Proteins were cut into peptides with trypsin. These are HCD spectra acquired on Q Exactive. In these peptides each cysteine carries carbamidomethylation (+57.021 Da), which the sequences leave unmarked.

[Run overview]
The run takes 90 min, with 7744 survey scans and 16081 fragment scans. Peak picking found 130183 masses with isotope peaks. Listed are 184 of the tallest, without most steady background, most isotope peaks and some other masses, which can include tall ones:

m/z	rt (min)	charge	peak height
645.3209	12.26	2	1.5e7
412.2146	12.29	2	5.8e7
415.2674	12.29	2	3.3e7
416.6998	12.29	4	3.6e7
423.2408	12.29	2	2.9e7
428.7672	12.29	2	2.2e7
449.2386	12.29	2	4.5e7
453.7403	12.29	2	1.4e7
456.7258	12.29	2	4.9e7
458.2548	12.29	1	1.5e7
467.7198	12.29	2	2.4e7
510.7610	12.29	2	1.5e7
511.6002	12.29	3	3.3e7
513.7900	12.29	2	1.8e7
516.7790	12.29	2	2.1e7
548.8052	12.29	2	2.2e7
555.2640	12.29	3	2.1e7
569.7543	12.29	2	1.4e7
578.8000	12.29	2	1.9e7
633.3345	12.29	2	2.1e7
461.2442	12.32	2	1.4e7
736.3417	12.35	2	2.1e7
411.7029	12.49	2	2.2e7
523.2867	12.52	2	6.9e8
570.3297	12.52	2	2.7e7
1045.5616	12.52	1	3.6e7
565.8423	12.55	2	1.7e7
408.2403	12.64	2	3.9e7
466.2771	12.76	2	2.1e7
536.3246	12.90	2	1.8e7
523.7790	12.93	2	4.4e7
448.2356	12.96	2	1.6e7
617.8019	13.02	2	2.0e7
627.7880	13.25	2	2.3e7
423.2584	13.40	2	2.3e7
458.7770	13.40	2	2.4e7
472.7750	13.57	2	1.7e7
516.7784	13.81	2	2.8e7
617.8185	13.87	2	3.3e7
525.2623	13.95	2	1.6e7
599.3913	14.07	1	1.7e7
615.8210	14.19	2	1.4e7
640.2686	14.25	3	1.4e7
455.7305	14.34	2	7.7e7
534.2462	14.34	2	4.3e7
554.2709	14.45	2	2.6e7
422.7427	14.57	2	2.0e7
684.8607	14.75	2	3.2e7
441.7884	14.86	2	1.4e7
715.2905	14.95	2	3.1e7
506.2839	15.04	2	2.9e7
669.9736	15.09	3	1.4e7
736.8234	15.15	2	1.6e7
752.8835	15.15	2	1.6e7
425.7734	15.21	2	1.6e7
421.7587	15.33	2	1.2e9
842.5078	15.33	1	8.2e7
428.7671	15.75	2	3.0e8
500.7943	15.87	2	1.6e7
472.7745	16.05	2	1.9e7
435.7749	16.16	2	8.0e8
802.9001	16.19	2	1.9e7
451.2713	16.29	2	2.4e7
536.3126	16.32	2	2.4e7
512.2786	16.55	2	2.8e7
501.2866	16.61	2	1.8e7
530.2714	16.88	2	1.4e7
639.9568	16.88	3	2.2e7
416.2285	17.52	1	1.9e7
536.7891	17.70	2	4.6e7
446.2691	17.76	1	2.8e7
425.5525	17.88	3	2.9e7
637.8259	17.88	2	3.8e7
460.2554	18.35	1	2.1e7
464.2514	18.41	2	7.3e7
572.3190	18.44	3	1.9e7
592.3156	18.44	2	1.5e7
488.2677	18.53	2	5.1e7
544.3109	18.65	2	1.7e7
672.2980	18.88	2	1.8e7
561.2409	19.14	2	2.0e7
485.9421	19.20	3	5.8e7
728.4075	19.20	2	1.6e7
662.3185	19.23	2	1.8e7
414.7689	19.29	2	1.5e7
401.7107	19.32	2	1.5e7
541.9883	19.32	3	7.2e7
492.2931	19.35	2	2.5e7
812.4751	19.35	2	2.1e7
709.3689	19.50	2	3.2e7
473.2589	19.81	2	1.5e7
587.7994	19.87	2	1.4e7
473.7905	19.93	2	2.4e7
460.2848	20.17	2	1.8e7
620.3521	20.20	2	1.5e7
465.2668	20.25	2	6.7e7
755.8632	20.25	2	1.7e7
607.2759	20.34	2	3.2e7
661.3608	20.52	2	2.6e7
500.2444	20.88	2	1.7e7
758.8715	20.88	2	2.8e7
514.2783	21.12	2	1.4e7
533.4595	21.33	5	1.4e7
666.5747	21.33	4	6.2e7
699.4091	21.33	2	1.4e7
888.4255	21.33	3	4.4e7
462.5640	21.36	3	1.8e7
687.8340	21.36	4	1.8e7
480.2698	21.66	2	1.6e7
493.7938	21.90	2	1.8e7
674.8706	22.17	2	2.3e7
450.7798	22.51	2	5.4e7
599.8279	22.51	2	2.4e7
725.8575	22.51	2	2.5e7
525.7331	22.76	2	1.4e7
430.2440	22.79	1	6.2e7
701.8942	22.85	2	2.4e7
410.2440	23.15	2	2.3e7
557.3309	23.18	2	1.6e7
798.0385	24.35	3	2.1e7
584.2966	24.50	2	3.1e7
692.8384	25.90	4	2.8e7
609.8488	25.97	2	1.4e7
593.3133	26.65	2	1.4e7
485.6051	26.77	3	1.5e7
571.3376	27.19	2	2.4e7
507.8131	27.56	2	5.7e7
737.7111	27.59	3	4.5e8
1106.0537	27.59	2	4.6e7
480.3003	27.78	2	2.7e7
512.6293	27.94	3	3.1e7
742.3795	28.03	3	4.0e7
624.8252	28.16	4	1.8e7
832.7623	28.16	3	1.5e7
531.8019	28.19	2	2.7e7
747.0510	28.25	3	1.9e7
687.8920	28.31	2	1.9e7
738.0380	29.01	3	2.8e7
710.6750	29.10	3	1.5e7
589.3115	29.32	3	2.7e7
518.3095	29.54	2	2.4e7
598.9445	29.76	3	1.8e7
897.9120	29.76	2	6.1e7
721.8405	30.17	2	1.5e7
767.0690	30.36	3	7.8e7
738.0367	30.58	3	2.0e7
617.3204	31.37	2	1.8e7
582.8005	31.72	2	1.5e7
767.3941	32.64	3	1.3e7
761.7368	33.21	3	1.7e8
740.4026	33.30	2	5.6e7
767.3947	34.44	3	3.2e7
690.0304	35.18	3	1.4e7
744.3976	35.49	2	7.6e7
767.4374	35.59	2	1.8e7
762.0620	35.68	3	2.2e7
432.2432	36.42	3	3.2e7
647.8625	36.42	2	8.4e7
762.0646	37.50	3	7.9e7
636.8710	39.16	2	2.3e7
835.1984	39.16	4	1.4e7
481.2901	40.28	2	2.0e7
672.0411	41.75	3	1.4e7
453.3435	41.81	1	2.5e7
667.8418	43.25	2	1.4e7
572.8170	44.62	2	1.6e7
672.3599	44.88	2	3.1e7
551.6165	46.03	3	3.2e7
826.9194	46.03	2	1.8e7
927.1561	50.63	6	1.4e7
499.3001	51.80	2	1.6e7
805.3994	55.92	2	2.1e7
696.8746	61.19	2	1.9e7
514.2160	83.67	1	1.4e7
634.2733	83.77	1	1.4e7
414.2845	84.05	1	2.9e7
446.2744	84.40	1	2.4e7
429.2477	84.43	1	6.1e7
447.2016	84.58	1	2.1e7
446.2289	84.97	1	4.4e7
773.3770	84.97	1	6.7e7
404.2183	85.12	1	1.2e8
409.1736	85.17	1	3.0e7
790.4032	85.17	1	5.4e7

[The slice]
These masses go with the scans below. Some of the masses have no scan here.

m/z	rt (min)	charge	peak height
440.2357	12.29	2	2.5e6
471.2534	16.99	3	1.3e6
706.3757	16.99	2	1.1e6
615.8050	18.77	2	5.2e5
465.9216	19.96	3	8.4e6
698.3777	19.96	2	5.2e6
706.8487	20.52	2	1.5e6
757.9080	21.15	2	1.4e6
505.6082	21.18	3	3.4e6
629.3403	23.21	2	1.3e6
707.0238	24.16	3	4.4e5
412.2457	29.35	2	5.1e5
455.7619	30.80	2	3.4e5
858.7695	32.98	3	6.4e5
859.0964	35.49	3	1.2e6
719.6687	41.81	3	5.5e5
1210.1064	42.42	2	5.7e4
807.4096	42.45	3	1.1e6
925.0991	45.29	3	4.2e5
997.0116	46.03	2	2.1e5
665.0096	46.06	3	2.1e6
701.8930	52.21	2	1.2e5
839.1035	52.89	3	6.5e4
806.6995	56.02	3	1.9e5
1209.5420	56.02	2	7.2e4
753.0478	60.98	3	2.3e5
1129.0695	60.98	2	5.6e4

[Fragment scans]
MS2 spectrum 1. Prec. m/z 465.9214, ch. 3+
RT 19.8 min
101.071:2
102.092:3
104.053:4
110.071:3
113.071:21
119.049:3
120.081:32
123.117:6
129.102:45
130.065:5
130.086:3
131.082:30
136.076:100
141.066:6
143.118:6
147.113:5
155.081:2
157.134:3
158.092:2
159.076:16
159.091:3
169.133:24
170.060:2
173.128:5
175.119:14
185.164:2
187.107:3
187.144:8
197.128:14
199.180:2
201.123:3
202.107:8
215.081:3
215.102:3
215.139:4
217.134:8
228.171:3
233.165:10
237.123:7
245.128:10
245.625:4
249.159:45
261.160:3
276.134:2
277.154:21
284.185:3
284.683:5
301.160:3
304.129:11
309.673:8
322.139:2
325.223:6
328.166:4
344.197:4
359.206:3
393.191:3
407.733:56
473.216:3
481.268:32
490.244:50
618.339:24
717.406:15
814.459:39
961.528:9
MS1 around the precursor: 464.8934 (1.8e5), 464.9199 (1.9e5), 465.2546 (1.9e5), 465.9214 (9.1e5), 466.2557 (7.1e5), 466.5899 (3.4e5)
Sequence: GTYIFPVKPSMR, probability 99%
Matched peaks: 104.053 = immonium M, 120.081 = immonium F, 131.082 = a2, 136.076 = immonium Y, 141.066 = b2-18, 158.092 = y1-17, 159.076 = b2, 169.133 = int PV-28, 175.119 = y1, 197.128 = int PV, 217.134 = int FP-28, 228.171 = int VK, 233.165 = int IF-28, 245.128 = int FP, 245.625 = y4(2+), 249.159 = int YI-28, 261.160 = int IF, 277.154 = int YI, 301.160 = y5-17(2+), 304.129 = b3-18, 309.673 = y5(2+), 322.139 = b3, 325.223 = int PVK, 344.197 = int FPV, 359.206 = y6(2+), 393.191 = y3, 407.733 = y7(2+), 473.216 = y4-17, 481.268 = y8(2+), 490.244 = y4, 618.339 = y5, 717.406 = y6, 814.459 = y7, 961.528 = y8

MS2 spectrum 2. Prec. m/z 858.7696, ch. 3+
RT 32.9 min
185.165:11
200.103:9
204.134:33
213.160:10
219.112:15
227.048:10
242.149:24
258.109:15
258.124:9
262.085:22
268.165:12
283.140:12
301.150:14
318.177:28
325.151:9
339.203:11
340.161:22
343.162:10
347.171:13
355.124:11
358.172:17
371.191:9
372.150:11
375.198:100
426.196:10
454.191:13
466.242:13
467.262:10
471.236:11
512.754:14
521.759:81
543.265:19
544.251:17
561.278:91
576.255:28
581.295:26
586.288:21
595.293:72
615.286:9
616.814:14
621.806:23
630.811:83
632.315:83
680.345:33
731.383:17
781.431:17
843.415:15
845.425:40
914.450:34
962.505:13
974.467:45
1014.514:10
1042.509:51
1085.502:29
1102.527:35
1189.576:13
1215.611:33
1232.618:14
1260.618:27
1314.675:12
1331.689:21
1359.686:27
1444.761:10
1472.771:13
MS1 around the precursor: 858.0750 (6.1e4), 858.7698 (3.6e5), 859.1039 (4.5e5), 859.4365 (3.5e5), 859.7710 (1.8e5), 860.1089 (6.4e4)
Sequence: TCGTRPGLAQFAVLQENVAWGNGK, probability 99%
Matched peaks: 185.165 = int VL-28, 200.103 = int AQ, 204.134 = y2, 213.160 = int VL, 219.112 = int FA, 242.149 = int LQ, 258.109 = int QE, 258.124 = int AW, 262.085 = b2, 268.165 = int PGL, 301.150 = y3-17, 318.177 = y3, 325.151 = int ENV-18, 339.203 = int PGLA, 343.162 = int ENV, 347.171 = int AQF, 358.172 = y4-17, 371.191 = int LQE, 372.150 = int QEN, 375.198 = y4, 467.262 = int PGLAQ, 471.236 = int NVAW, 512.754 = b10-18(2+), 521.759 = b10(2+), 544.251 = y5-17, 561.278 = y5, 576.255 = b5, 586.288 = b11-18(2+), 595.293 = b11(2+), 615.286 = y6-17, 621.806 = b12-18(2+), 630.811 = b12(2+), 632.315 = y6, 680.345 = b13(2+), 731.383 = y7, 843.415 = b8, 845.425 = y8, 914.450 = b9, 974.467 = y9, 1014.514 = a10, 1042.509 = b10, 1085.502 = y10-17, 1102.527 = y10, 1189.576 = b11, 1215.611 = y11, 1232.618 = a12, 1260.618 = b12, 1314.675 = y12, 1331.689 = a13, 1359.686 = b13, 1472.771 = b14

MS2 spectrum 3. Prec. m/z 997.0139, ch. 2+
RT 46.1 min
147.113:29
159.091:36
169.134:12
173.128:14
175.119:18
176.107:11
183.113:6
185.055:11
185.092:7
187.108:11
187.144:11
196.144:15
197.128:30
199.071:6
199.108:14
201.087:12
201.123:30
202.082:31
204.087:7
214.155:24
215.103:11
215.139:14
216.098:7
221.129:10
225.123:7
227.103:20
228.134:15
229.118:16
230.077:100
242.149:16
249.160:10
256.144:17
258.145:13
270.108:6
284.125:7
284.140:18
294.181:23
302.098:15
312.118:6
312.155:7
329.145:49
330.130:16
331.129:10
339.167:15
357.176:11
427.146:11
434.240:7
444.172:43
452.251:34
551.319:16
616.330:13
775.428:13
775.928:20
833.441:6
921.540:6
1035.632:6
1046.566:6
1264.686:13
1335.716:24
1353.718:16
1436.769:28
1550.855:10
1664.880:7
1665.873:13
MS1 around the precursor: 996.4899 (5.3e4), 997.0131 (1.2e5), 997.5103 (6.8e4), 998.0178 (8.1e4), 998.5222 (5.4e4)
Sequence: NDVDLTADDLKELVGTFK, probability 99%
Matched peaks: 147.113 = y1, 187.108 = int DV-28, 187.144 = int LT-28, 197.128 = int LT-18, 201.123 = int DL-28, 202.082 = a2, 215.103 = int DV, 215.139 = int LT, 229.118 = int DL, 230.077 = b2, 258.145 = int KE, 294.181 = y2, 302.098 = int ADD, 312.118 = b3-17, 329.145 = b3, 330.130 = int DVD, 427.146 = b4-17, 434.240 = y4-18, 444.172 = b4, 452.251 = y4, 551.319 = y5, 775.428 = y14(2+), 775.928 = y14(2+)+i, 921.540 = y8, 1264.686 = y11, 1335.716 = y12, 1436.769 = y13, 1664.880 = y15, 1665.873 = y15+i

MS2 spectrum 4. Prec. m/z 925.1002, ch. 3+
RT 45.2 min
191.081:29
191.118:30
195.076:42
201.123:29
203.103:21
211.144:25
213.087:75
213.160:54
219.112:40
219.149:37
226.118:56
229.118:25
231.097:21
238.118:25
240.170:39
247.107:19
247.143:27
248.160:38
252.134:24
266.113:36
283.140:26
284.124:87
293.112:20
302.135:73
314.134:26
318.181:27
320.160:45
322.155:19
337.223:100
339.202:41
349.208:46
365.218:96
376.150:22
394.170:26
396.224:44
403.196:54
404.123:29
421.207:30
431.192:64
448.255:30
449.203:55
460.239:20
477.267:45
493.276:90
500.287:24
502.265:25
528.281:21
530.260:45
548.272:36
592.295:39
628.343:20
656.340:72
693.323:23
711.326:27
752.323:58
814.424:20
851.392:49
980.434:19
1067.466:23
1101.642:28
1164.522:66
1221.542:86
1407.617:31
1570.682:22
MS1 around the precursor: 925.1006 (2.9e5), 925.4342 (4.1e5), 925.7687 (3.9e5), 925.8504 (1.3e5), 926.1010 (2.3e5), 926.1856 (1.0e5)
Sequence: ETAFVYPGPIQYWGPSEVCDQTTK, probability 99%
Matched peaks: 191.118 = int AF-28, 201.123 = int EV-28, 203.103 = a2, 211.144 = int PI, 213.087 = b2-18, 219.112 = int AF, 219.149 = int FV-28, 229.118 = int EV, 231.097 = b2, 247.143 = int FV, 248.160 = y2, 252.134 = int PGP, 284.124 = b3-18, 302.135 = b3, 314.134 = int PSE, 318.181 = int AFV, 320.160 = int TAF, 339.202 = int PIQ, 349.208 = y3, 365.218 = int PGPI, 396.224 = int GPIQ, 404.123 = int CDQ, 421.207 = a4, 431.192 = b4-18, 449.203 = b4, 460.239 = y4-17, 477.267 = y4, 493.276 = int PGPIQ, 502.265 = int PIQY, 530.260 = b5-18, 548.272 = b5, 592.295 = y5, 656.340 = int PGPIQY, 693.323 = b6-18, 752.323 = y6, 851.392 = y7, 980.434 = y8, 1067.466 = y9, 1164.522 = y10, 1221.542 = y11, 1407.617 = y12, 1570.682 = y13

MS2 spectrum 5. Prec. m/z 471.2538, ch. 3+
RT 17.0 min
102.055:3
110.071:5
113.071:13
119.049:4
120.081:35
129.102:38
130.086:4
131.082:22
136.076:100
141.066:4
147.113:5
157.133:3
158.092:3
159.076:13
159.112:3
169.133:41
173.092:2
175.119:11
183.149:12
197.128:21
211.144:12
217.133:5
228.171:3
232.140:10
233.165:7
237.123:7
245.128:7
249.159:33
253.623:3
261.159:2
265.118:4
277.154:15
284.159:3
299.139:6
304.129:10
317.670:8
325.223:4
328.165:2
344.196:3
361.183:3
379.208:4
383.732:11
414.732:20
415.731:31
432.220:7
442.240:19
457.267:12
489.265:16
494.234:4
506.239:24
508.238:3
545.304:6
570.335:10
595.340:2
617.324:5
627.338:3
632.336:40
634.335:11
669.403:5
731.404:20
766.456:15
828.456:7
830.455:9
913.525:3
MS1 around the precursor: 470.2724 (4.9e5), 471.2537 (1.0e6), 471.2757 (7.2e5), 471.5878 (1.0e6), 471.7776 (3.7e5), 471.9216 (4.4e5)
Against scan 1, this peptide measures about 16.00 Da heavier. The peaks in common include that scan's b2 and y1. Shifted by that mass, divided by the ion's charge: scan 1's y4 to 506.239, y4(2+) to 253.623, y5 to 634.335, y5(2+) to 317.670, y7 to 830.455.
Sequence: GTYIFPVKPSM[+15.9949]R, probability 99%
Matched peaks: 120.081 = immonium F, 131.082 = a2, 136.076 = immonium Y, 141.066 = b2-18, 158.092 = y1-17, 159.076 = b2, 175.119 = y1, 253.623 = y4(2+), 304.129 = b3-18, 317.670 = y5(2+), 325.223 = int PVK, 344.196 = int FPV, 383.732 = y7-64(2+), 415.731 = y7(2+), 442.240 = y4-64, 457.267 = y8-64(2+), 489.265 = y8(2+), 506.239 = y4, 570.335 = y5-64, 595.340 = y10-64(2+), 627.338 = y10(2+), 634.335 = y5, 669.403 = y6-64, 766.456 = y7-64, 830.455 = y7, 913.525 = y8-64

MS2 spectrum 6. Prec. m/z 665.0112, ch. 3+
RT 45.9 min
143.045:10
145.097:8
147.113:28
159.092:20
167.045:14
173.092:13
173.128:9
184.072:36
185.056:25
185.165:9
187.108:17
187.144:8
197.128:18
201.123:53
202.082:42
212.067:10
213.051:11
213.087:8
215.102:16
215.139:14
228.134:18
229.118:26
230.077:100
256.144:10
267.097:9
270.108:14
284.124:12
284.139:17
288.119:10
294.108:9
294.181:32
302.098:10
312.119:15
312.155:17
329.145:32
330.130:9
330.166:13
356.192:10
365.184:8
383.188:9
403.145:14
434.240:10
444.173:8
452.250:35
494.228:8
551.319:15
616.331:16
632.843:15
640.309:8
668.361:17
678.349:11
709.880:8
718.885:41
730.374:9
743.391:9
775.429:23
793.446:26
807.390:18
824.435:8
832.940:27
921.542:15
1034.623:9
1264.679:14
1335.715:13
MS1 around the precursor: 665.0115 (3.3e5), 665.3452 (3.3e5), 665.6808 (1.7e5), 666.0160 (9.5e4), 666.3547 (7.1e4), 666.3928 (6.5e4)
Same neutral mass as scan 3, in a different charge state and at about the same time. The peaks in common include scan 3's y1, y2, y4, y5, y8, y11, y12 and y14(2+).
Sequence: NDVDLTADDLKELVGTFK, probability 99%
Matched peaks: 145.097 = int TA-28, 147.113 = y1, 173.092 = int TA, 187.108 = int DV-28, 187.144 = int LT-28, 197.128 = int LT-18, 201.123 = int DL-28, 202.082 = a2, 212.067 = b2-18, 213.051 = b2-17, 215.102 = int DV, 215.139 = int LT, 229.118 = int DL, 230.077 = b2, 270.108 = int TAD-18, 288.119 = int TAD, 294.181 = y2, 302.098 = int ADD, 312.119 = b3-17, 312.155 = int DLT-18, 329.145 = b3, 330.130 = int DVD, 330.166 = int DLT, 403.145 = int TADD, 434.240 = y4-18, 444.173 = b4, 452.250 = y4, 551.319 = y5, 632.843 = y11(2+), 668.361 = y12(2+), 709.880 = y13-18(2+), 718.885 = y13(2+), 775.429 = y14(2+), 793.446 = y7, 824.435 = y15-17(2+), 832.940 = y15(2+), 921.542 = y8, 1034.623 = y9, 1264.679 = y11, 1335.715 = y12

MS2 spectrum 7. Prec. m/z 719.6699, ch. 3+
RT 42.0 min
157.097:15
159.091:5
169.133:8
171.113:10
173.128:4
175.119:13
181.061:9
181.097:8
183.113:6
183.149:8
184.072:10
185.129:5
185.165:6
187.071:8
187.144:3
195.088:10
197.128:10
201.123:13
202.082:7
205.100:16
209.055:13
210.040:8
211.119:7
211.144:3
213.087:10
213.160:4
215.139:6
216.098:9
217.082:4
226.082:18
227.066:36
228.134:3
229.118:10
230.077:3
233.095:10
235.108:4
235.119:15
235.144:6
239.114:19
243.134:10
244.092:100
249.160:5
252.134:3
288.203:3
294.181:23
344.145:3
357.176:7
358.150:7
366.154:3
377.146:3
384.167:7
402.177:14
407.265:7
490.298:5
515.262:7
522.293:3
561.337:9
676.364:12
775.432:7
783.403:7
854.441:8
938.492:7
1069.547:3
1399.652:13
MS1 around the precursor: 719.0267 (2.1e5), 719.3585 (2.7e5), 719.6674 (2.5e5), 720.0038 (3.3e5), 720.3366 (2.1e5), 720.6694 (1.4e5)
Sequence: DQIYTHPTMSEAFNDLFK, probability 90%
Matched peaks: 216.098 = a2, 226.082 = b2-18, 227.066 = b2-17, 244.092 = b2, 294.181 = y2, 357.176 = b3, 377.146 = int FND, 384.167 = int YTH-18, 402.177 = int YTH, 407.265 = y3, 515.262 = int IYTH, 522.293 = y4, 783.403 = y6, 854.441 = y7, 1399.652 = y12

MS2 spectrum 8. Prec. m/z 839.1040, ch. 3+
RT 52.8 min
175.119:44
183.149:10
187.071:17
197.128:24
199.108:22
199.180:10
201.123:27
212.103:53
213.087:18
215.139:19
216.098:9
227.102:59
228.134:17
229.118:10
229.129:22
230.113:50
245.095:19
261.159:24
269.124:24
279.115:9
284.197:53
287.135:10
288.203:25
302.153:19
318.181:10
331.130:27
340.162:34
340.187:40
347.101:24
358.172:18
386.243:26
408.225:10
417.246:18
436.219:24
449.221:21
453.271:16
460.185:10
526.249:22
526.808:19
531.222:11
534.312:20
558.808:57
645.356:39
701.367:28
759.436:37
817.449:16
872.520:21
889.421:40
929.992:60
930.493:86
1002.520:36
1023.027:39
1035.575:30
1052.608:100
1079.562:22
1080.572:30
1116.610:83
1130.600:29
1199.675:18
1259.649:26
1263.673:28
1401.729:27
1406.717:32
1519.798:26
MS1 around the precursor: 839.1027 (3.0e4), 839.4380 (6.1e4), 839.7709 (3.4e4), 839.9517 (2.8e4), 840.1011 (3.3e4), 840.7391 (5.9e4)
Sequence: AGTQLGEPELLFEKIEDEVIER, probability 99%
Matched peaks: 175.119 = y1, 212.103 = b3-18, 230.113 = b3, 287.135 = y2-17, 340.162 = b4-18, 340.187 = int PEL, 358.172 = b4, 417.246 = y3, 453.271 = int PELL, 645.356 = y5, 889.421 = y7, 929.992 = y15(2+), 930.493 = y15(2+)+i, 1023.027 = y17(2+), 1079.562 = y18(2+), 1130.600 = y9, 1259.649 = y10, 1406.717 = y11, 1519.798 = y12

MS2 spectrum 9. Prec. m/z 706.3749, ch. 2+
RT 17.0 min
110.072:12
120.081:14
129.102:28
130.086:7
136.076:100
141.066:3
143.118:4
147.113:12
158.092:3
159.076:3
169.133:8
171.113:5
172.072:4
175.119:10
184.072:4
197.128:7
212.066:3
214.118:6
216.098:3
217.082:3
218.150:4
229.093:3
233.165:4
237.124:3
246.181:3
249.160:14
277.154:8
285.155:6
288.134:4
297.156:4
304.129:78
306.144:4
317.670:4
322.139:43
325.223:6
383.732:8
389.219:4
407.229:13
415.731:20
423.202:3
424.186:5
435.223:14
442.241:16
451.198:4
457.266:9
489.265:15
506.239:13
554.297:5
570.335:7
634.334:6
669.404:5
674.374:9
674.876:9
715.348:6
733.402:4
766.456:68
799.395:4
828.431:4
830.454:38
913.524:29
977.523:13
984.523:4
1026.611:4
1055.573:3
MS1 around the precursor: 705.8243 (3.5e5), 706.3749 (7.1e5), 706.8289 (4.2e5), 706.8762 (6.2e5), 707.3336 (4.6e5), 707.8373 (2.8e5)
The same neutral mass as scan 5, at another charge and at about the same time. Shared peaks include that scan's b2, y1, y4, y5, y7, y7(2+) and y8(2+).
Sequence: GTYIFPVKPSM[+15.9949]R, probability 99%
Matched peaks: 120.081 = immonium F, 136.076 = immonium Y, 141.066 = b2-18, 158.092 = y1-17, 159.076 = b2, 169.133 = int PV-28, 175.119 = y1, 197.128 = int PV, 249.160 = int YI-28, 277.154 = int YI, 304.129 = b3-18, 322.139 = b3, 325.223 = int PVK, 383.732 = y7-64(2+), 407.229 = a4, 415.731 = y7(2+), 435.223 = b4, 442.241 = y4-64, 457.266 = y8-64(2+), 489.265 = y8(2+), 506.239 = y4, 570.335 = y5-64, 634.334 = y5, 669.404 = y6-64, 674.374 = prec-64(2+), 674.876 = prec-64(2+)+i, 733.402 = y6, 766.456 = y7-64, 830.454 = y7, 913.524 = y8-64, 977.523 = y8, 1026.611 = y9-64

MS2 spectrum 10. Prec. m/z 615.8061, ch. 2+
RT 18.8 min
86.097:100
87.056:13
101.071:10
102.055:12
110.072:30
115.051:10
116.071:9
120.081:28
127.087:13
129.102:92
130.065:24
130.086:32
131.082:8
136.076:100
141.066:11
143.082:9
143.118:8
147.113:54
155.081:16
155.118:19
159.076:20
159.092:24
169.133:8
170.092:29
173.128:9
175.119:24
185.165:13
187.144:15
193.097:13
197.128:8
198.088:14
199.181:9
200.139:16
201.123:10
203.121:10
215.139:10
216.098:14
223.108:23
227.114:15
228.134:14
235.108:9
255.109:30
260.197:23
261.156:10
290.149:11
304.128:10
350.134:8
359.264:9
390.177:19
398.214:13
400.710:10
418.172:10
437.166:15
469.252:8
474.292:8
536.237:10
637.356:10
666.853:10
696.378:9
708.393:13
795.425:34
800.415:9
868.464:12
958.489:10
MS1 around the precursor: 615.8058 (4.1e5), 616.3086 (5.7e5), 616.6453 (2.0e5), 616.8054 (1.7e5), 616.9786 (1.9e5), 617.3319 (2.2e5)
Sequence: GGTGYSAYDVIK, probability 99%
Matched peaks: 86.097 = immonium L/I, 87.056 = a2, 115.051 = b2, 129.102 = y1-18, 130.086 = y1-17, 131.082 = int GT-28, 136.076 = immonium Y, 141.066 = int GT-18, 147.113 = y1, 159.076 = int GT, 198.088 = b3-18, 216.098 = b3, 235.108 = int AY, 255.109 = b4-18, 260.197 = y2, 350.134 = int AYD, 359.264 = y3, 398.214 = y7(2+), 418.172 = b5-18, 437.166 = int SAYD, 474.292 = y4, 637.356 = y5, 708.393 = y6, 795.425 = y7, 958.489 = y8

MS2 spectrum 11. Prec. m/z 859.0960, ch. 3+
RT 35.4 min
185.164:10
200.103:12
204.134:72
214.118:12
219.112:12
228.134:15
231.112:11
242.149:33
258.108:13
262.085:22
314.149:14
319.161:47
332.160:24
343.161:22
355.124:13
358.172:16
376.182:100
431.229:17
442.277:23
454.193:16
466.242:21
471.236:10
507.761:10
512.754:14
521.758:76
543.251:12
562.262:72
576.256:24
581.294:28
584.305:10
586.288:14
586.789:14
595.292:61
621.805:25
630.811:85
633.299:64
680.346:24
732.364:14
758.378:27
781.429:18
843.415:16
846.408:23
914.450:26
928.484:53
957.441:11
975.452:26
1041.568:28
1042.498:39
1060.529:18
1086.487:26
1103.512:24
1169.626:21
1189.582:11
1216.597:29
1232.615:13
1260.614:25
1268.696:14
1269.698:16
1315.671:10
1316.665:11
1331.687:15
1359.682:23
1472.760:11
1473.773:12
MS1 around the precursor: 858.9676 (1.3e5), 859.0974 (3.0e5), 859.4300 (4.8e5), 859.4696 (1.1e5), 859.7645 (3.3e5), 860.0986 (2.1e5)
Against scan 2, the neutral mass is about 0.98 Da heavier. Shared peaks include that scan's b11, b11(2+), b12, b12(2+), b13, b13(2+), b14 and y2. Shifted by that mass: that scan's y3 to 319.161, y4 to 376.182, y5 to 562.262, y6 to 633.299, y7 to 732.364.
Sequence: TCGTRPGLAQFAVLQENVAWGN[+0.9840]GK, probability 99%
Matched peaks: 200.103 = int AQ, 204.134 = y2, 214.118 = int NV, 219.112 = int FA, 242.149 = int LQ, 258.108 = int QE, 262.085 = b2, 319.161 = y3, 343.161 = int ENV, 358.172 = y7-17(2+), 376.182 = y4, 471.236 = int NVAW, 512.754 = b10-18(2+), 521.758 = b10(2+), 543.251 = y10-18(2+), 562.262 = y5, 576.256 = b5, 586.288 = b11-18(2+), 586.789 = b11-18(2+)+i, 595.292 = b11(2+), 621.805 = b12-18(2+), 630.811 = b12(2+), 633.299 = y6, 680.346 = b13(2+), 732.364 = y7, 758.378 = y14-18(2+), 843.415 = b8, 846.408 = y8, 914.450 = b9, 957.441 = y9-18, 975.452 = y9, 1086.487 = y10-17, 1103.512 = y10, 1189.582 = b11, 1216.597 = y11, 1232.615 = a12, 1260.614 = b12, 1315.671 = y12, 1316.665 = y12+i, 1331.687 = a13, 1359.682 = b13, 1472.760 = b14, 1473.773 = b14+i

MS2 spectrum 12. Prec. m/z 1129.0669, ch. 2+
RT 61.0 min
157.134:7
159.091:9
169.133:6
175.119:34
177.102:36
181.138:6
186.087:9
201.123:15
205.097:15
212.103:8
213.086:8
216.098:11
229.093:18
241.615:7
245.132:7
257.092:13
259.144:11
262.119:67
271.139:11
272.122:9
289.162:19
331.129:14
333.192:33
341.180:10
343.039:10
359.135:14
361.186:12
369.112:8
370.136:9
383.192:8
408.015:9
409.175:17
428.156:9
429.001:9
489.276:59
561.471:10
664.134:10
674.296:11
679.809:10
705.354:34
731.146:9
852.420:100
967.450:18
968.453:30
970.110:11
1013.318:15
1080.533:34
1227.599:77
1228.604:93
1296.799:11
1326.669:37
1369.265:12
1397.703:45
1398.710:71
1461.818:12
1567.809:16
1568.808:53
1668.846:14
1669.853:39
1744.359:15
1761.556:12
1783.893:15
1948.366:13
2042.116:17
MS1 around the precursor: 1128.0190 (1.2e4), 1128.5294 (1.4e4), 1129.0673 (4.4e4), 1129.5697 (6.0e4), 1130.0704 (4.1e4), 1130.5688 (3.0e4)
Sequence: GFGVNNTGLAVFLDFSESINR, probability 99%
Matched peaks: 175.119 = y1, 177.102 = a2, 201.123 = int SI, 205.097 = b2, 216.098 = int NT, 229.093 = int NN, 262.119 = b3, 271.139 = int GVN, 289.162 = y2, 333.192 = a4, 361.186 = b4, 489.276 = y4, 705.354 = y6, 852.420 = y7, 967.450 = y8, 1080.533 = y9, 1227.599 = y10, 1228.604 = y10+i, 1326.669 = y11, 1397.703 = y12, 1398.710 = y12+i, 1567.809 = y14, 1668.846 = y15

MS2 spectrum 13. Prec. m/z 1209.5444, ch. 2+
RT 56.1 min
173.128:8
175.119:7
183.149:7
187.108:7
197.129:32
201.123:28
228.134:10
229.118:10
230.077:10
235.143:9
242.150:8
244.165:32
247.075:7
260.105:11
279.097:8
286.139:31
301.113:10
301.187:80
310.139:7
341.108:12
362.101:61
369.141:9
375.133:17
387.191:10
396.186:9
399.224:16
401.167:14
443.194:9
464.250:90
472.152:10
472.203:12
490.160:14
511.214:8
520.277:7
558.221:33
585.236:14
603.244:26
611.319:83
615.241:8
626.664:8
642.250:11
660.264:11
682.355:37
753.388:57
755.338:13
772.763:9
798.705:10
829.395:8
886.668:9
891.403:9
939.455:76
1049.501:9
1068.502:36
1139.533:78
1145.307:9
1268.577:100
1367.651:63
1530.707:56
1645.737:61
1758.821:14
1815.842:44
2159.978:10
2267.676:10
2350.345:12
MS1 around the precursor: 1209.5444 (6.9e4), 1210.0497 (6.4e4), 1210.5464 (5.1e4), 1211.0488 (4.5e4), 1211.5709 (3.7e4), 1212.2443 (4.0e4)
Sequence: GAMDDLGLDYVEAEGEAAFYGPK, probability 99%
Matched peaks: 201.123 = int DL-28, 229.118 = int DL, 244.165 = y2, 247.075 = int MD, 260.105 = b3, 279.097 = int DY, 286.139 = int DLG, 301.187 = y3, 362.101 = int MDD, 375.133 = b4, 399.224 = int DLGL, 401.167 = int DDLG, 464.250 = y4, 472.152 = b5-18, 490.160 = b5, 585.236 = b6-18, 603.244 = b6, 611.319 = y5, 642.250 = b7-18, 660.264 = b7, 682.355 = y6, 753.388 = y7, 755.338 = b8-18, 939.455 = y9, 1068.502 = y10, 1139.533 = y11, 1268.577 = y12, 1367.651 = y13, 1530.707 = y14, 1645.737 = y15, 1758.821 = y16, 1815.842 = y17

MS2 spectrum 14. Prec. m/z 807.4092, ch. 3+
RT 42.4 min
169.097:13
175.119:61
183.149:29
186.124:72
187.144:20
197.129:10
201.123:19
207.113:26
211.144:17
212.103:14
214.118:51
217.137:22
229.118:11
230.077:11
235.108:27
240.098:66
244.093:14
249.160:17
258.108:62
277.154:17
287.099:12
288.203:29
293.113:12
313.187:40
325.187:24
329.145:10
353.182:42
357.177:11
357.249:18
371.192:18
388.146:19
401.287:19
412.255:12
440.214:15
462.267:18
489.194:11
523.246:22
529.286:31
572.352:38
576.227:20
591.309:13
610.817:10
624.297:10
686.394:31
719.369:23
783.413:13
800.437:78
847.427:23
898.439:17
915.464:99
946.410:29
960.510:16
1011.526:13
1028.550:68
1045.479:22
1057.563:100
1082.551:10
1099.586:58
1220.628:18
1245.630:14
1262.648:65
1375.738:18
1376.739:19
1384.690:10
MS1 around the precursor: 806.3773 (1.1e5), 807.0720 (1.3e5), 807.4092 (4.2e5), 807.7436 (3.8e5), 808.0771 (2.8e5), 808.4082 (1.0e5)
Sequence: NVVVFNAYEYYPLQQESSLR via the M+1 peak, probability 95%
Matched peaks: 175.119 = y1, 186.124 = a2, 214.118 = b2, 288.203 = y2, 313.187 = b3, 412.255 = b4, 462.267 = y4, 529.286 = y9(2+), 591.309 = y5, 610.817 = y10(2+), 719.369 = y6, 847.427 = y7, 960.510 = y8, 1057.563 = y9, 1220.628 = y10

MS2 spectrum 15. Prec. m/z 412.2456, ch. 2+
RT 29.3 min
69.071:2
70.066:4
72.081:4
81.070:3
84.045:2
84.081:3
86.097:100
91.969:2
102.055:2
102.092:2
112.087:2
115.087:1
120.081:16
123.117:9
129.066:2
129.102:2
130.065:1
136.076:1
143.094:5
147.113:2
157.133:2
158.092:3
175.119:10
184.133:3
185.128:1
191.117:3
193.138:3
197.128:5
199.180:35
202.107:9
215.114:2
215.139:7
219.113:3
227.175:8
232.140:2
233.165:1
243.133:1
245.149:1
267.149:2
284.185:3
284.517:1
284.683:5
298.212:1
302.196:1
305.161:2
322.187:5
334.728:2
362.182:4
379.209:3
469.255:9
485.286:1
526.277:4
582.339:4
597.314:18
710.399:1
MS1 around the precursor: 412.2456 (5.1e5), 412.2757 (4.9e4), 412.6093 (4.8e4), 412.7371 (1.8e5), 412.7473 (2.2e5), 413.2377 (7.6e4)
Sequence: LIAFFGR, probability 98%
Matched peaks: 86.097 = immonium L/I, 112.087 = immonium R-17, 120.081 = immonium F, 157.133 = int IA-28, 158.092 = y1-17, 175.119 = y1, 185.128 = int IA, 191.117 = int AF-28, 199.180 = a2, 215.114 = y2-17, 219.113 = int AF, 227.175 = b2, 232.140 = y2, 298.212 = b3, 362.182 = y3-17, 379.209 = y3, 526.277 = y4, 597.314 = y5, 710.399 = y6

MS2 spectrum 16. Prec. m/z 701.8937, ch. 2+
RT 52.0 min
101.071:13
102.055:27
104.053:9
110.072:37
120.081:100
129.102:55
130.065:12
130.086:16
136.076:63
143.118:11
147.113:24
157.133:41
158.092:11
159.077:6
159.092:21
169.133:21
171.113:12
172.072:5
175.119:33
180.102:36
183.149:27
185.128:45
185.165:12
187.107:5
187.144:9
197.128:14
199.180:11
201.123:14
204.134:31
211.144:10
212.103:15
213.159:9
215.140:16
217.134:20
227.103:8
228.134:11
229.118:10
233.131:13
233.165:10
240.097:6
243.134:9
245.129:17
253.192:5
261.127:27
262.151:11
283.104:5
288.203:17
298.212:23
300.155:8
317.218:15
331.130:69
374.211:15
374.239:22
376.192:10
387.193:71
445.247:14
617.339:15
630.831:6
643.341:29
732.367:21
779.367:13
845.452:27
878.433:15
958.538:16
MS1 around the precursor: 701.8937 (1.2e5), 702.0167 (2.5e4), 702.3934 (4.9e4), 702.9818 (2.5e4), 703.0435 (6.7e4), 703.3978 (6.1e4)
Sequence: ALLM[+15.9949]ILDGWGIGK, probability 99%
Matched peaks: 104.053 = immonium M, 129.102 = y1-18, 130.086 = y1-17, 147.113 = y1, 157.133 = a2, 159.092 = immonium W, 185.128 = b2, 187.107 = y2-17, 204.134 = y2, 228.134 = int GIG, 298.212 = b3, 317.218 = y3, 374.211 = int LLM[+15.9949], 374.239 = y4, 445.247 = b4, 617.339 = y6, 732.367 = y7, 845.452 = y8, 958.538 = y9

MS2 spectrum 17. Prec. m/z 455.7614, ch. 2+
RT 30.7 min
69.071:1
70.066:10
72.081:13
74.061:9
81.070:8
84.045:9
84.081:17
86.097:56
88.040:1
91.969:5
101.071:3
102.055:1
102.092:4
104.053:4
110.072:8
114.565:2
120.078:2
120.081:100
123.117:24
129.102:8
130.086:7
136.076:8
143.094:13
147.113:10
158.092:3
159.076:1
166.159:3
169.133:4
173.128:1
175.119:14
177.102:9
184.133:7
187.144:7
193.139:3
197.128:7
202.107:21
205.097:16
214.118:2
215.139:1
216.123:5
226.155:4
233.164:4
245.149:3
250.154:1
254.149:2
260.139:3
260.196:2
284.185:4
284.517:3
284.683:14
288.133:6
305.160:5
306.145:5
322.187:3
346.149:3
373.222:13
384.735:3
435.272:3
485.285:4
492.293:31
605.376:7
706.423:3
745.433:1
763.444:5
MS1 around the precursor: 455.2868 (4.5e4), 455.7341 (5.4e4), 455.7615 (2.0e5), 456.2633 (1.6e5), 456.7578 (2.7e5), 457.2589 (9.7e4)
Sequence: FGTLGLFR, probability 99%
Matched peaks: 74.061 = immonium T, 86.097 = immonium L/I, 120.081 = immonium F, 158.092 = y1-17, 159.076 = int GT, 175.119 = y1, 177.102 = a2, 187.144 = int TL-28, 197.128 = int TL-18, 205.097 = b2, 215.139 = int TL, 288.133 = b3-18, 305.160 = y2-17, 306.145 = b3, 322.187 = y2, 373.222 = y7-18(2+), 435.272 = y3, 492.293 = y4, 605.376 = y5, 706.423 = y6, 745.433 = y7-18, 763.444 = y7

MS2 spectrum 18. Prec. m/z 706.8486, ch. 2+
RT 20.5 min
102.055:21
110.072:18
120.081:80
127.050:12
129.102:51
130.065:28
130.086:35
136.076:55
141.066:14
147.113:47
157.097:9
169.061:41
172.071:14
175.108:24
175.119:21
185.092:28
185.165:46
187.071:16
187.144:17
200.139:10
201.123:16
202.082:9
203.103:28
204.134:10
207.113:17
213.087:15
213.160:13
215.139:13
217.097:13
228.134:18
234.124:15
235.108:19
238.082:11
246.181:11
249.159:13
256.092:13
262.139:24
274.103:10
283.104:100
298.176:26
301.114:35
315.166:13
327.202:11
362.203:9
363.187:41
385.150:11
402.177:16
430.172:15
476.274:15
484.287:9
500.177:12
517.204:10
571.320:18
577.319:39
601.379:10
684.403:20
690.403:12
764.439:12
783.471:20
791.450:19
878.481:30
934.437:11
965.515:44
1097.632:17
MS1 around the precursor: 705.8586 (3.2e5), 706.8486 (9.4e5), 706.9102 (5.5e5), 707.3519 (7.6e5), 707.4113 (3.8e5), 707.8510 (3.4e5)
Sequence: EGNFSSTITLTDK, probability 99%
Matched peaks: 102.055 = a1, 120.081 = immonium F, 129.102 = y1-18, 130.086 = y1-17, 147.113 = y1, 169.061 = b2-18, 172.071 = int GN, 187.071 = b2, 187.144 = int TI-28, 207.113 = int FS-28, 215.139 = int TI, 217.097 = int FS-18, 235.108 = int FS, 262.139 = y2, 283.104 = b3-18, 301.114 = b3, 363.187 = y3, 430.172 = b4-18, 476.274 = y4, 517.204 = b5-18, 577.319 = y5, 690.403 = y6, 791.450 = y7, 878.481 = y8, 965.515 = y9

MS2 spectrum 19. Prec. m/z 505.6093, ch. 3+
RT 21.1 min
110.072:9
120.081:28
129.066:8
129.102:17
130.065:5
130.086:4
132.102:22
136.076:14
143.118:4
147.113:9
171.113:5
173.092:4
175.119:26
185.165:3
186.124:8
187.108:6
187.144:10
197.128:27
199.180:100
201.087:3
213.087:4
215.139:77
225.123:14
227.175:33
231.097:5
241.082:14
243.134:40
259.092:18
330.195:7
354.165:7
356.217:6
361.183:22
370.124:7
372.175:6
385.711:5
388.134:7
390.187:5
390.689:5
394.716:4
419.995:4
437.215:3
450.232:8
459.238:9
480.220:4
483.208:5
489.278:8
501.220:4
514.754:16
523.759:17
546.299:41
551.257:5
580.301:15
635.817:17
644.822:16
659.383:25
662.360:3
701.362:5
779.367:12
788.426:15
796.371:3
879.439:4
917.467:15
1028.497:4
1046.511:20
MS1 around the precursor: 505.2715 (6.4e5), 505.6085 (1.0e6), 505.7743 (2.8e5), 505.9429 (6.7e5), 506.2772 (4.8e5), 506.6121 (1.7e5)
Sequence: LLEIEEELGKGER, probability 99%
Matched peaks: 143.118 = int LG-28, 171.113 = int LG, 175.119 = y1, 186.124 = int GK, 199.180 = a2, 215.139 = int LE-28, 225.123 = int LE-18, 227.175 = b2, 231.097 = int EE-28, 241.082 = int EE-18, 243.134 = int LE, 259.092 = int EE, 330.195 = y6(2+), 354.165 = int EIE-18, 356.217 = b3, 361.183 = y3, 370.124 = int EEE-18, 372.175 = int EIE, 385.711 = y7-18(2+), 388.134 = int EEE, 394.716 = y7(2+), 450.232 = y8-18(2+), 459.238 = y8(2+), 489.278 = y4, 501.220 = int EIEE, 514.754 = y9-18(2+), 523.759 = y9(2+), 546.299 = y5, 580.301 = y10(2+), 635.817 = y11-18(2+), 644.822 = y11(2+), 659.383 = y6, 701.362 = y12(2+), 788.426 = y7, 917.467 = y8, 1028.497 = y9-18, 1046.511 = y9

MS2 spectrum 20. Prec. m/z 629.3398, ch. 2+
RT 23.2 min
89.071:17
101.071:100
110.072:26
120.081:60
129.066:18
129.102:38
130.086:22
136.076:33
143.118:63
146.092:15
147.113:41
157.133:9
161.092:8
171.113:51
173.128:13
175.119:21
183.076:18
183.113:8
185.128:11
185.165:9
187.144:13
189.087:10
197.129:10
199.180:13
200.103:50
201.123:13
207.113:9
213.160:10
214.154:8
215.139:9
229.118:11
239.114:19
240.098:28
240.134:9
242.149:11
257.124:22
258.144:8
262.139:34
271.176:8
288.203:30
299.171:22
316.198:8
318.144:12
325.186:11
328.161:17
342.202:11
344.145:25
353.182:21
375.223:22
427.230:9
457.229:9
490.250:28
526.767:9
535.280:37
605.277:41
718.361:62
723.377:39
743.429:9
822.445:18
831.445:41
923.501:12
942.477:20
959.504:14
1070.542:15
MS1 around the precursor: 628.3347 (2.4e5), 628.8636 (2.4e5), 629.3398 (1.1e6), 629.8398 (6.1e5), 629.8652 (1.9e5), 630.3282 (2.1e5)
Sequence: VAQQILDDLDK, probability 99%
Matched peaks: 101.071 = immonium Q, 129.102 = y1-18, 130.086 = y1-17, 143.118 = a2, 147.113 = y1, 171.113 = b2, 262.139 = y2, 271.176 = a3, 299.171 = b3, 328.161 = int AQQ, 342.202 = int ILD, 344.145 = int LDD, 375.223 = y3, 427.230 = b4, 457.229 = int ILDD, 490.250 = y4, 535.280 = y9-18(2+), 605.277 = y5, 718.361 = y6, 831.445 = y7, 942.477 = y8-17, 959.504 = y8, 1070.542 = y9-17

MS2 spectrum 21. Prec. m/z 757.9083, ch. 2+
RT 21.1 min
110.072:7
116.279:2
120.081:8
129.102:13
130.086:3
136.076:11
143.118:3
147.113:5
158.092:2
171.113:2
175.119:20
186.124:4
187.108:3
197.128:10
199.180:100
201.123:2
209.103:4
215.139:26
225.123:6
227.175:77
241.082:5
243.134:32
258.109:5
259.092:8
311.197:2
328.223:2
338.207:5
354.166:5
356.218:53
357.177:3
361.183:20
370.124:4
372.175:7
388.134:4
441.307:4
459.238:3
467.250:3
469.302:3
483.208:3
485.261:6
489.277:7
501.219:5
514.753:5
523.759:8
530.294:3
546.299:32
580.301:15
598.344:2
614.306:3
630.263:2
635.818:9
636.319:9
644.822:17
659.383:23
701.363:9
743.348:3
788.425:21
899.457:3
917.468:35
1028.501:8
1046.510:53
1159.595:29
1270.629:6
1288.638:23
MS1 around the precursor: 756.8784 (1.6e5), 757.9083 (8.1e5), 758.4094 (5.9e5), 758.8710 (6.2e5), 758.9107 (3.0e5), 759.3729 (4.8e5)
Same neutral mass as scan 19, at another charge and at about the same time. Recurring here: that scan's y7, y8, y8(2+), y9, y9(2+), y10(2+), y11(2+) and y12(2+).
Sequence: LLEIEEELGKGER, probability 99%
Matched peaks: 143.118 = int LG-28, 158.092 = y1-17, 171.113 = int LG, 175.119 = y1, 186.124 = int GK, 199.180 = a2, 215.139 = int LE-28, 225.123 = int LE-18, 227.175 = b2, 241.082 = int EE-18, 243.134 = int LE, 259.092 = int EE, 328.223 = a3, 338.207 = b3-18, 354.166 = int EIE-18, 356.218 = b3, 361.183 = y3, 370.124 = int EEE-18, 372.175 = int EIE, 388.134 = int EEE, 441.307 = a4, 459.238 = y8(2+), 469.302 = b4, 485.261 = int LEIE, 489.277 = y4, 501.219 = int EIEE, 514.753 = y9-18(2+), 523.759 = y9(2+), 546.299 = y5, 580.301 = y10(2+), 598.344 = b5, 635.818 = y11-18(2+), 636.319 = y11-18(2+)+i, 644.822 = y11(2+), 659.383 = y6, 701.363 = y12(2+), 788.425 = y7, 899.457 = y8-18, 917.468 = y8, 1028.501 = y9-18, 1046.510 = y9, 1159.595 = y10, 1270.629 = y11-18, 1288.638 = y11

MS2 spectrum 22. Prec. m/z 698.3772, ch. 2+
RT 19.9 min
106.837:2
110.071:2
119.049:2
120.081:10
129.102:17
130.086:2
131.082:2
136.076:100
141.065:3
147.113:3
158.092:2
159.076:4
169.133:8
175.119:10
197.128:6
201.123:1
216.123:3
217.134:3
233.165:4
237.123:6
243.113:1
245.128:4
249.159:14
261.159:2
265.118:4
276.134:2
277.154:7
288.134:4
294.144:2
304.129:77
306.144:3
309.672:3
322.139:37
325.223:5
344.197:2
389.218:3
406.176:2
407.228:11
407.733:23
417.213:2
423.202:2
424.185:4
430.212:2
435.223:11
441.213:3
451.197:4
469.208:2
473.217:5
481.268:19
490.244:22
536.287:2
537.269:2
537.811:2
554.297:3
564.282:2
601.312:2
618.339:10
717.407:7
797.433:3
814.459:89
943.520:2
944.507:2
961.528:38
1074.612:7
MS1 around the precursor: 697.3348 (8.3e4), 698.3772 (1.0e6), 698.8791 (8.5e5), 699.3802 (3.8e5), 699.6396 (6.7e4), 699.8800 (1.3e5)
Same neutral mass as scan 1, in a different charge state and at about the same time. Recurring here: scan 1's y1, y4, y5, y6, y7, y7(2+), y8 and y8(2+).
Sequence: GTYIFPVKPSMR, probability 99%
Matched peaks: 120.081 = immonium F, 131.082 = a2, 136.076 = immonium Y, 141.065 = b2-18, 158.092 = y1-17, 159.076 = b2, 169.133 = int PV-28, 175.119 = y1, 197.128 = int PV, 217.134 = int FP-28, 233.165 = int IF-28, 237.123 = int TY-28, 245.128 = int FP, 249.159 = int YI-28, 261.159 = int IF, 265.118 = int TY, 277.154 = int YI, 294.144 = a3, 304.129 = b3-18, 322.139 = b3, 325.223 = int PVK, 344.197 = int FPV, 407.228 = a4, 407.733 = y7(2+), 417.213 = b4-18, 435.223 = b4, 473.217 = y4-17, 481.268 = y8(2+), 490.244 = y4, 537.811 = y9(2+), 564.282 = b5-18, 601.312 = y5-17, 618.339 = y5, 717.407 = y6, 797.433 = y7-17, 814.459 = y7, 943.520 = y8-18, 944.507 = y8-17, 961.528 = y8, 1074.612 = y9

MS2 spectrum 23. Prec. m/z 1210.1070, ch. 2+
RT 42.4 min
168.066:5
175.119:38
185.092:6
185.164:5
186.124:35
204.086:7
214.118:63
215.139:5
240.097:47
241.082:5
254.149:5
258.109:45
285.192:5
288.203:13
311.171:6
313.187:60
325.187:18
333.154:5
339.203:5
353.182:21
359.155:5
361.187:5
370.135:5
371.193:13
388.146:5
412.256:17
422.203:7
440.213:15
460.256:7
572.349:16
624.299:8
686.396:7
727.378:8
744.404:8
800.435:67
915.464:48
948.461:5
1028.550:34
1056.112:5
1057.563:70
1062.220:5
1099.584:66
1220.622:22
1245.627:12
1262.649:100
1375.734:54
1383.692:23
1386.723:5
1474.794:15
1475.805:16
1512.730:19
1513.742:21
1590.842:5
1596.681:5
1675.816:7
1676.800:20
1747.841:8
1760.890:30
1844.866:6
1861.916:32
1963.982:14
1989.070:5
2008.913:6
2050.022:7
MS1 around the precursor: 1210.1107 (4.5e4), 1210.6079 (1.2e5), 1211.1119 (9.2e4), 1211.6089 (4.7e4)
Sequence: NVVVFNAYEYYPLQQESSLR, probability 99%
Matched peaks: 175.119 = y1, 186.124 = a2, 214.118 = b2, 285.192 = a3, 288.203 = y2, 313.187 = b3, 333.154 = int FNA, 339.203 = int PLQ, 361.187 = int VFN, 412.256 = b4, 460.256 = int VVFN, 727.378 = b7-17, 744.404 = b7, 1057.563 = y9, 1220.622 = y10, 1383.692 = y11, 1512.730 = y12, 1513.742 = y12+i

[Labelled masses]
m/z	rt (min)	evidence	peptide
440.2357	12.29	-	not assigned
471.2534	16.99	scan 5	GTYIFPVKPSM[+15.9949]R
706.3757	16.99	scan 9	GTYIFPVKPSM[+15.9949]R
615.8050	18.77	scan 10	GGTGYSAYDVIK
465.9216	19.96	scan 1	GTYIFPVKPSMR
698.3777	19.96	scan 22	GTYIFPVKPSMR
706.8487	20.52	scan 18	EGNFSSTITLTDK
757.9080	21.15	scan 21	LLEIEEELGKGER
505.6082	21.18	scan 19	LLEIEEELGKGER
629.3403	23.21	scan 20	VAQQILDDLDK
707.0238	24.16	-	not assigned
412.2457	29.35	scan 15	LIAFFGR
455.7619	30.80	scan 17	FGTLGLFR
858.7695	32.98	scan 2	TCGTRPGLAQFAVLQENVAWGNGK
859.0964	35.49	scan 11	TCGTRPGLAQFAVLQENVAWGN[+0.9840]GK
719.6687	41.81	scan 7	DQIYTHPTMSEAFNDLFK
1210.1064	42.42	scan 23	NVVVFNAYEYYPLQQESSLR
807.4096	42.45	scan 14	NVVVFNAYEYYPLQQESSLR via the M+1 peak
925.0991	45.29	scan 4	ETAFVYPGPIQYWGPSEVCDQTTK
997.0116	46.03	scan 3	NDVDLTADDLKELVGTFK
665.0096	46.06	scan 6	NDVDLTADDLKELVGTFK
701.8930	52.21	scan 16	ALLM[+15.9949]ILDGWGIGK
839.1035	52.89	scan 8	AGTQLGEPELLFEKIEDEVIER
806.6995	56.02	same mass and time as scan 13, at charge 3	GAMDDLGLDYVEAEGEAAFYGPK
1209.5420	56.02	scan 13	GAMDDLGLDYVEAEGEAAFYGPK
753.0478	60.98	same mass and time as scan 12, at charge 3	GFGVNNTGLAVFLDFSESINR
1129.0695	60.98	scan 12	GFGVNNTGLAVFLDFSESINR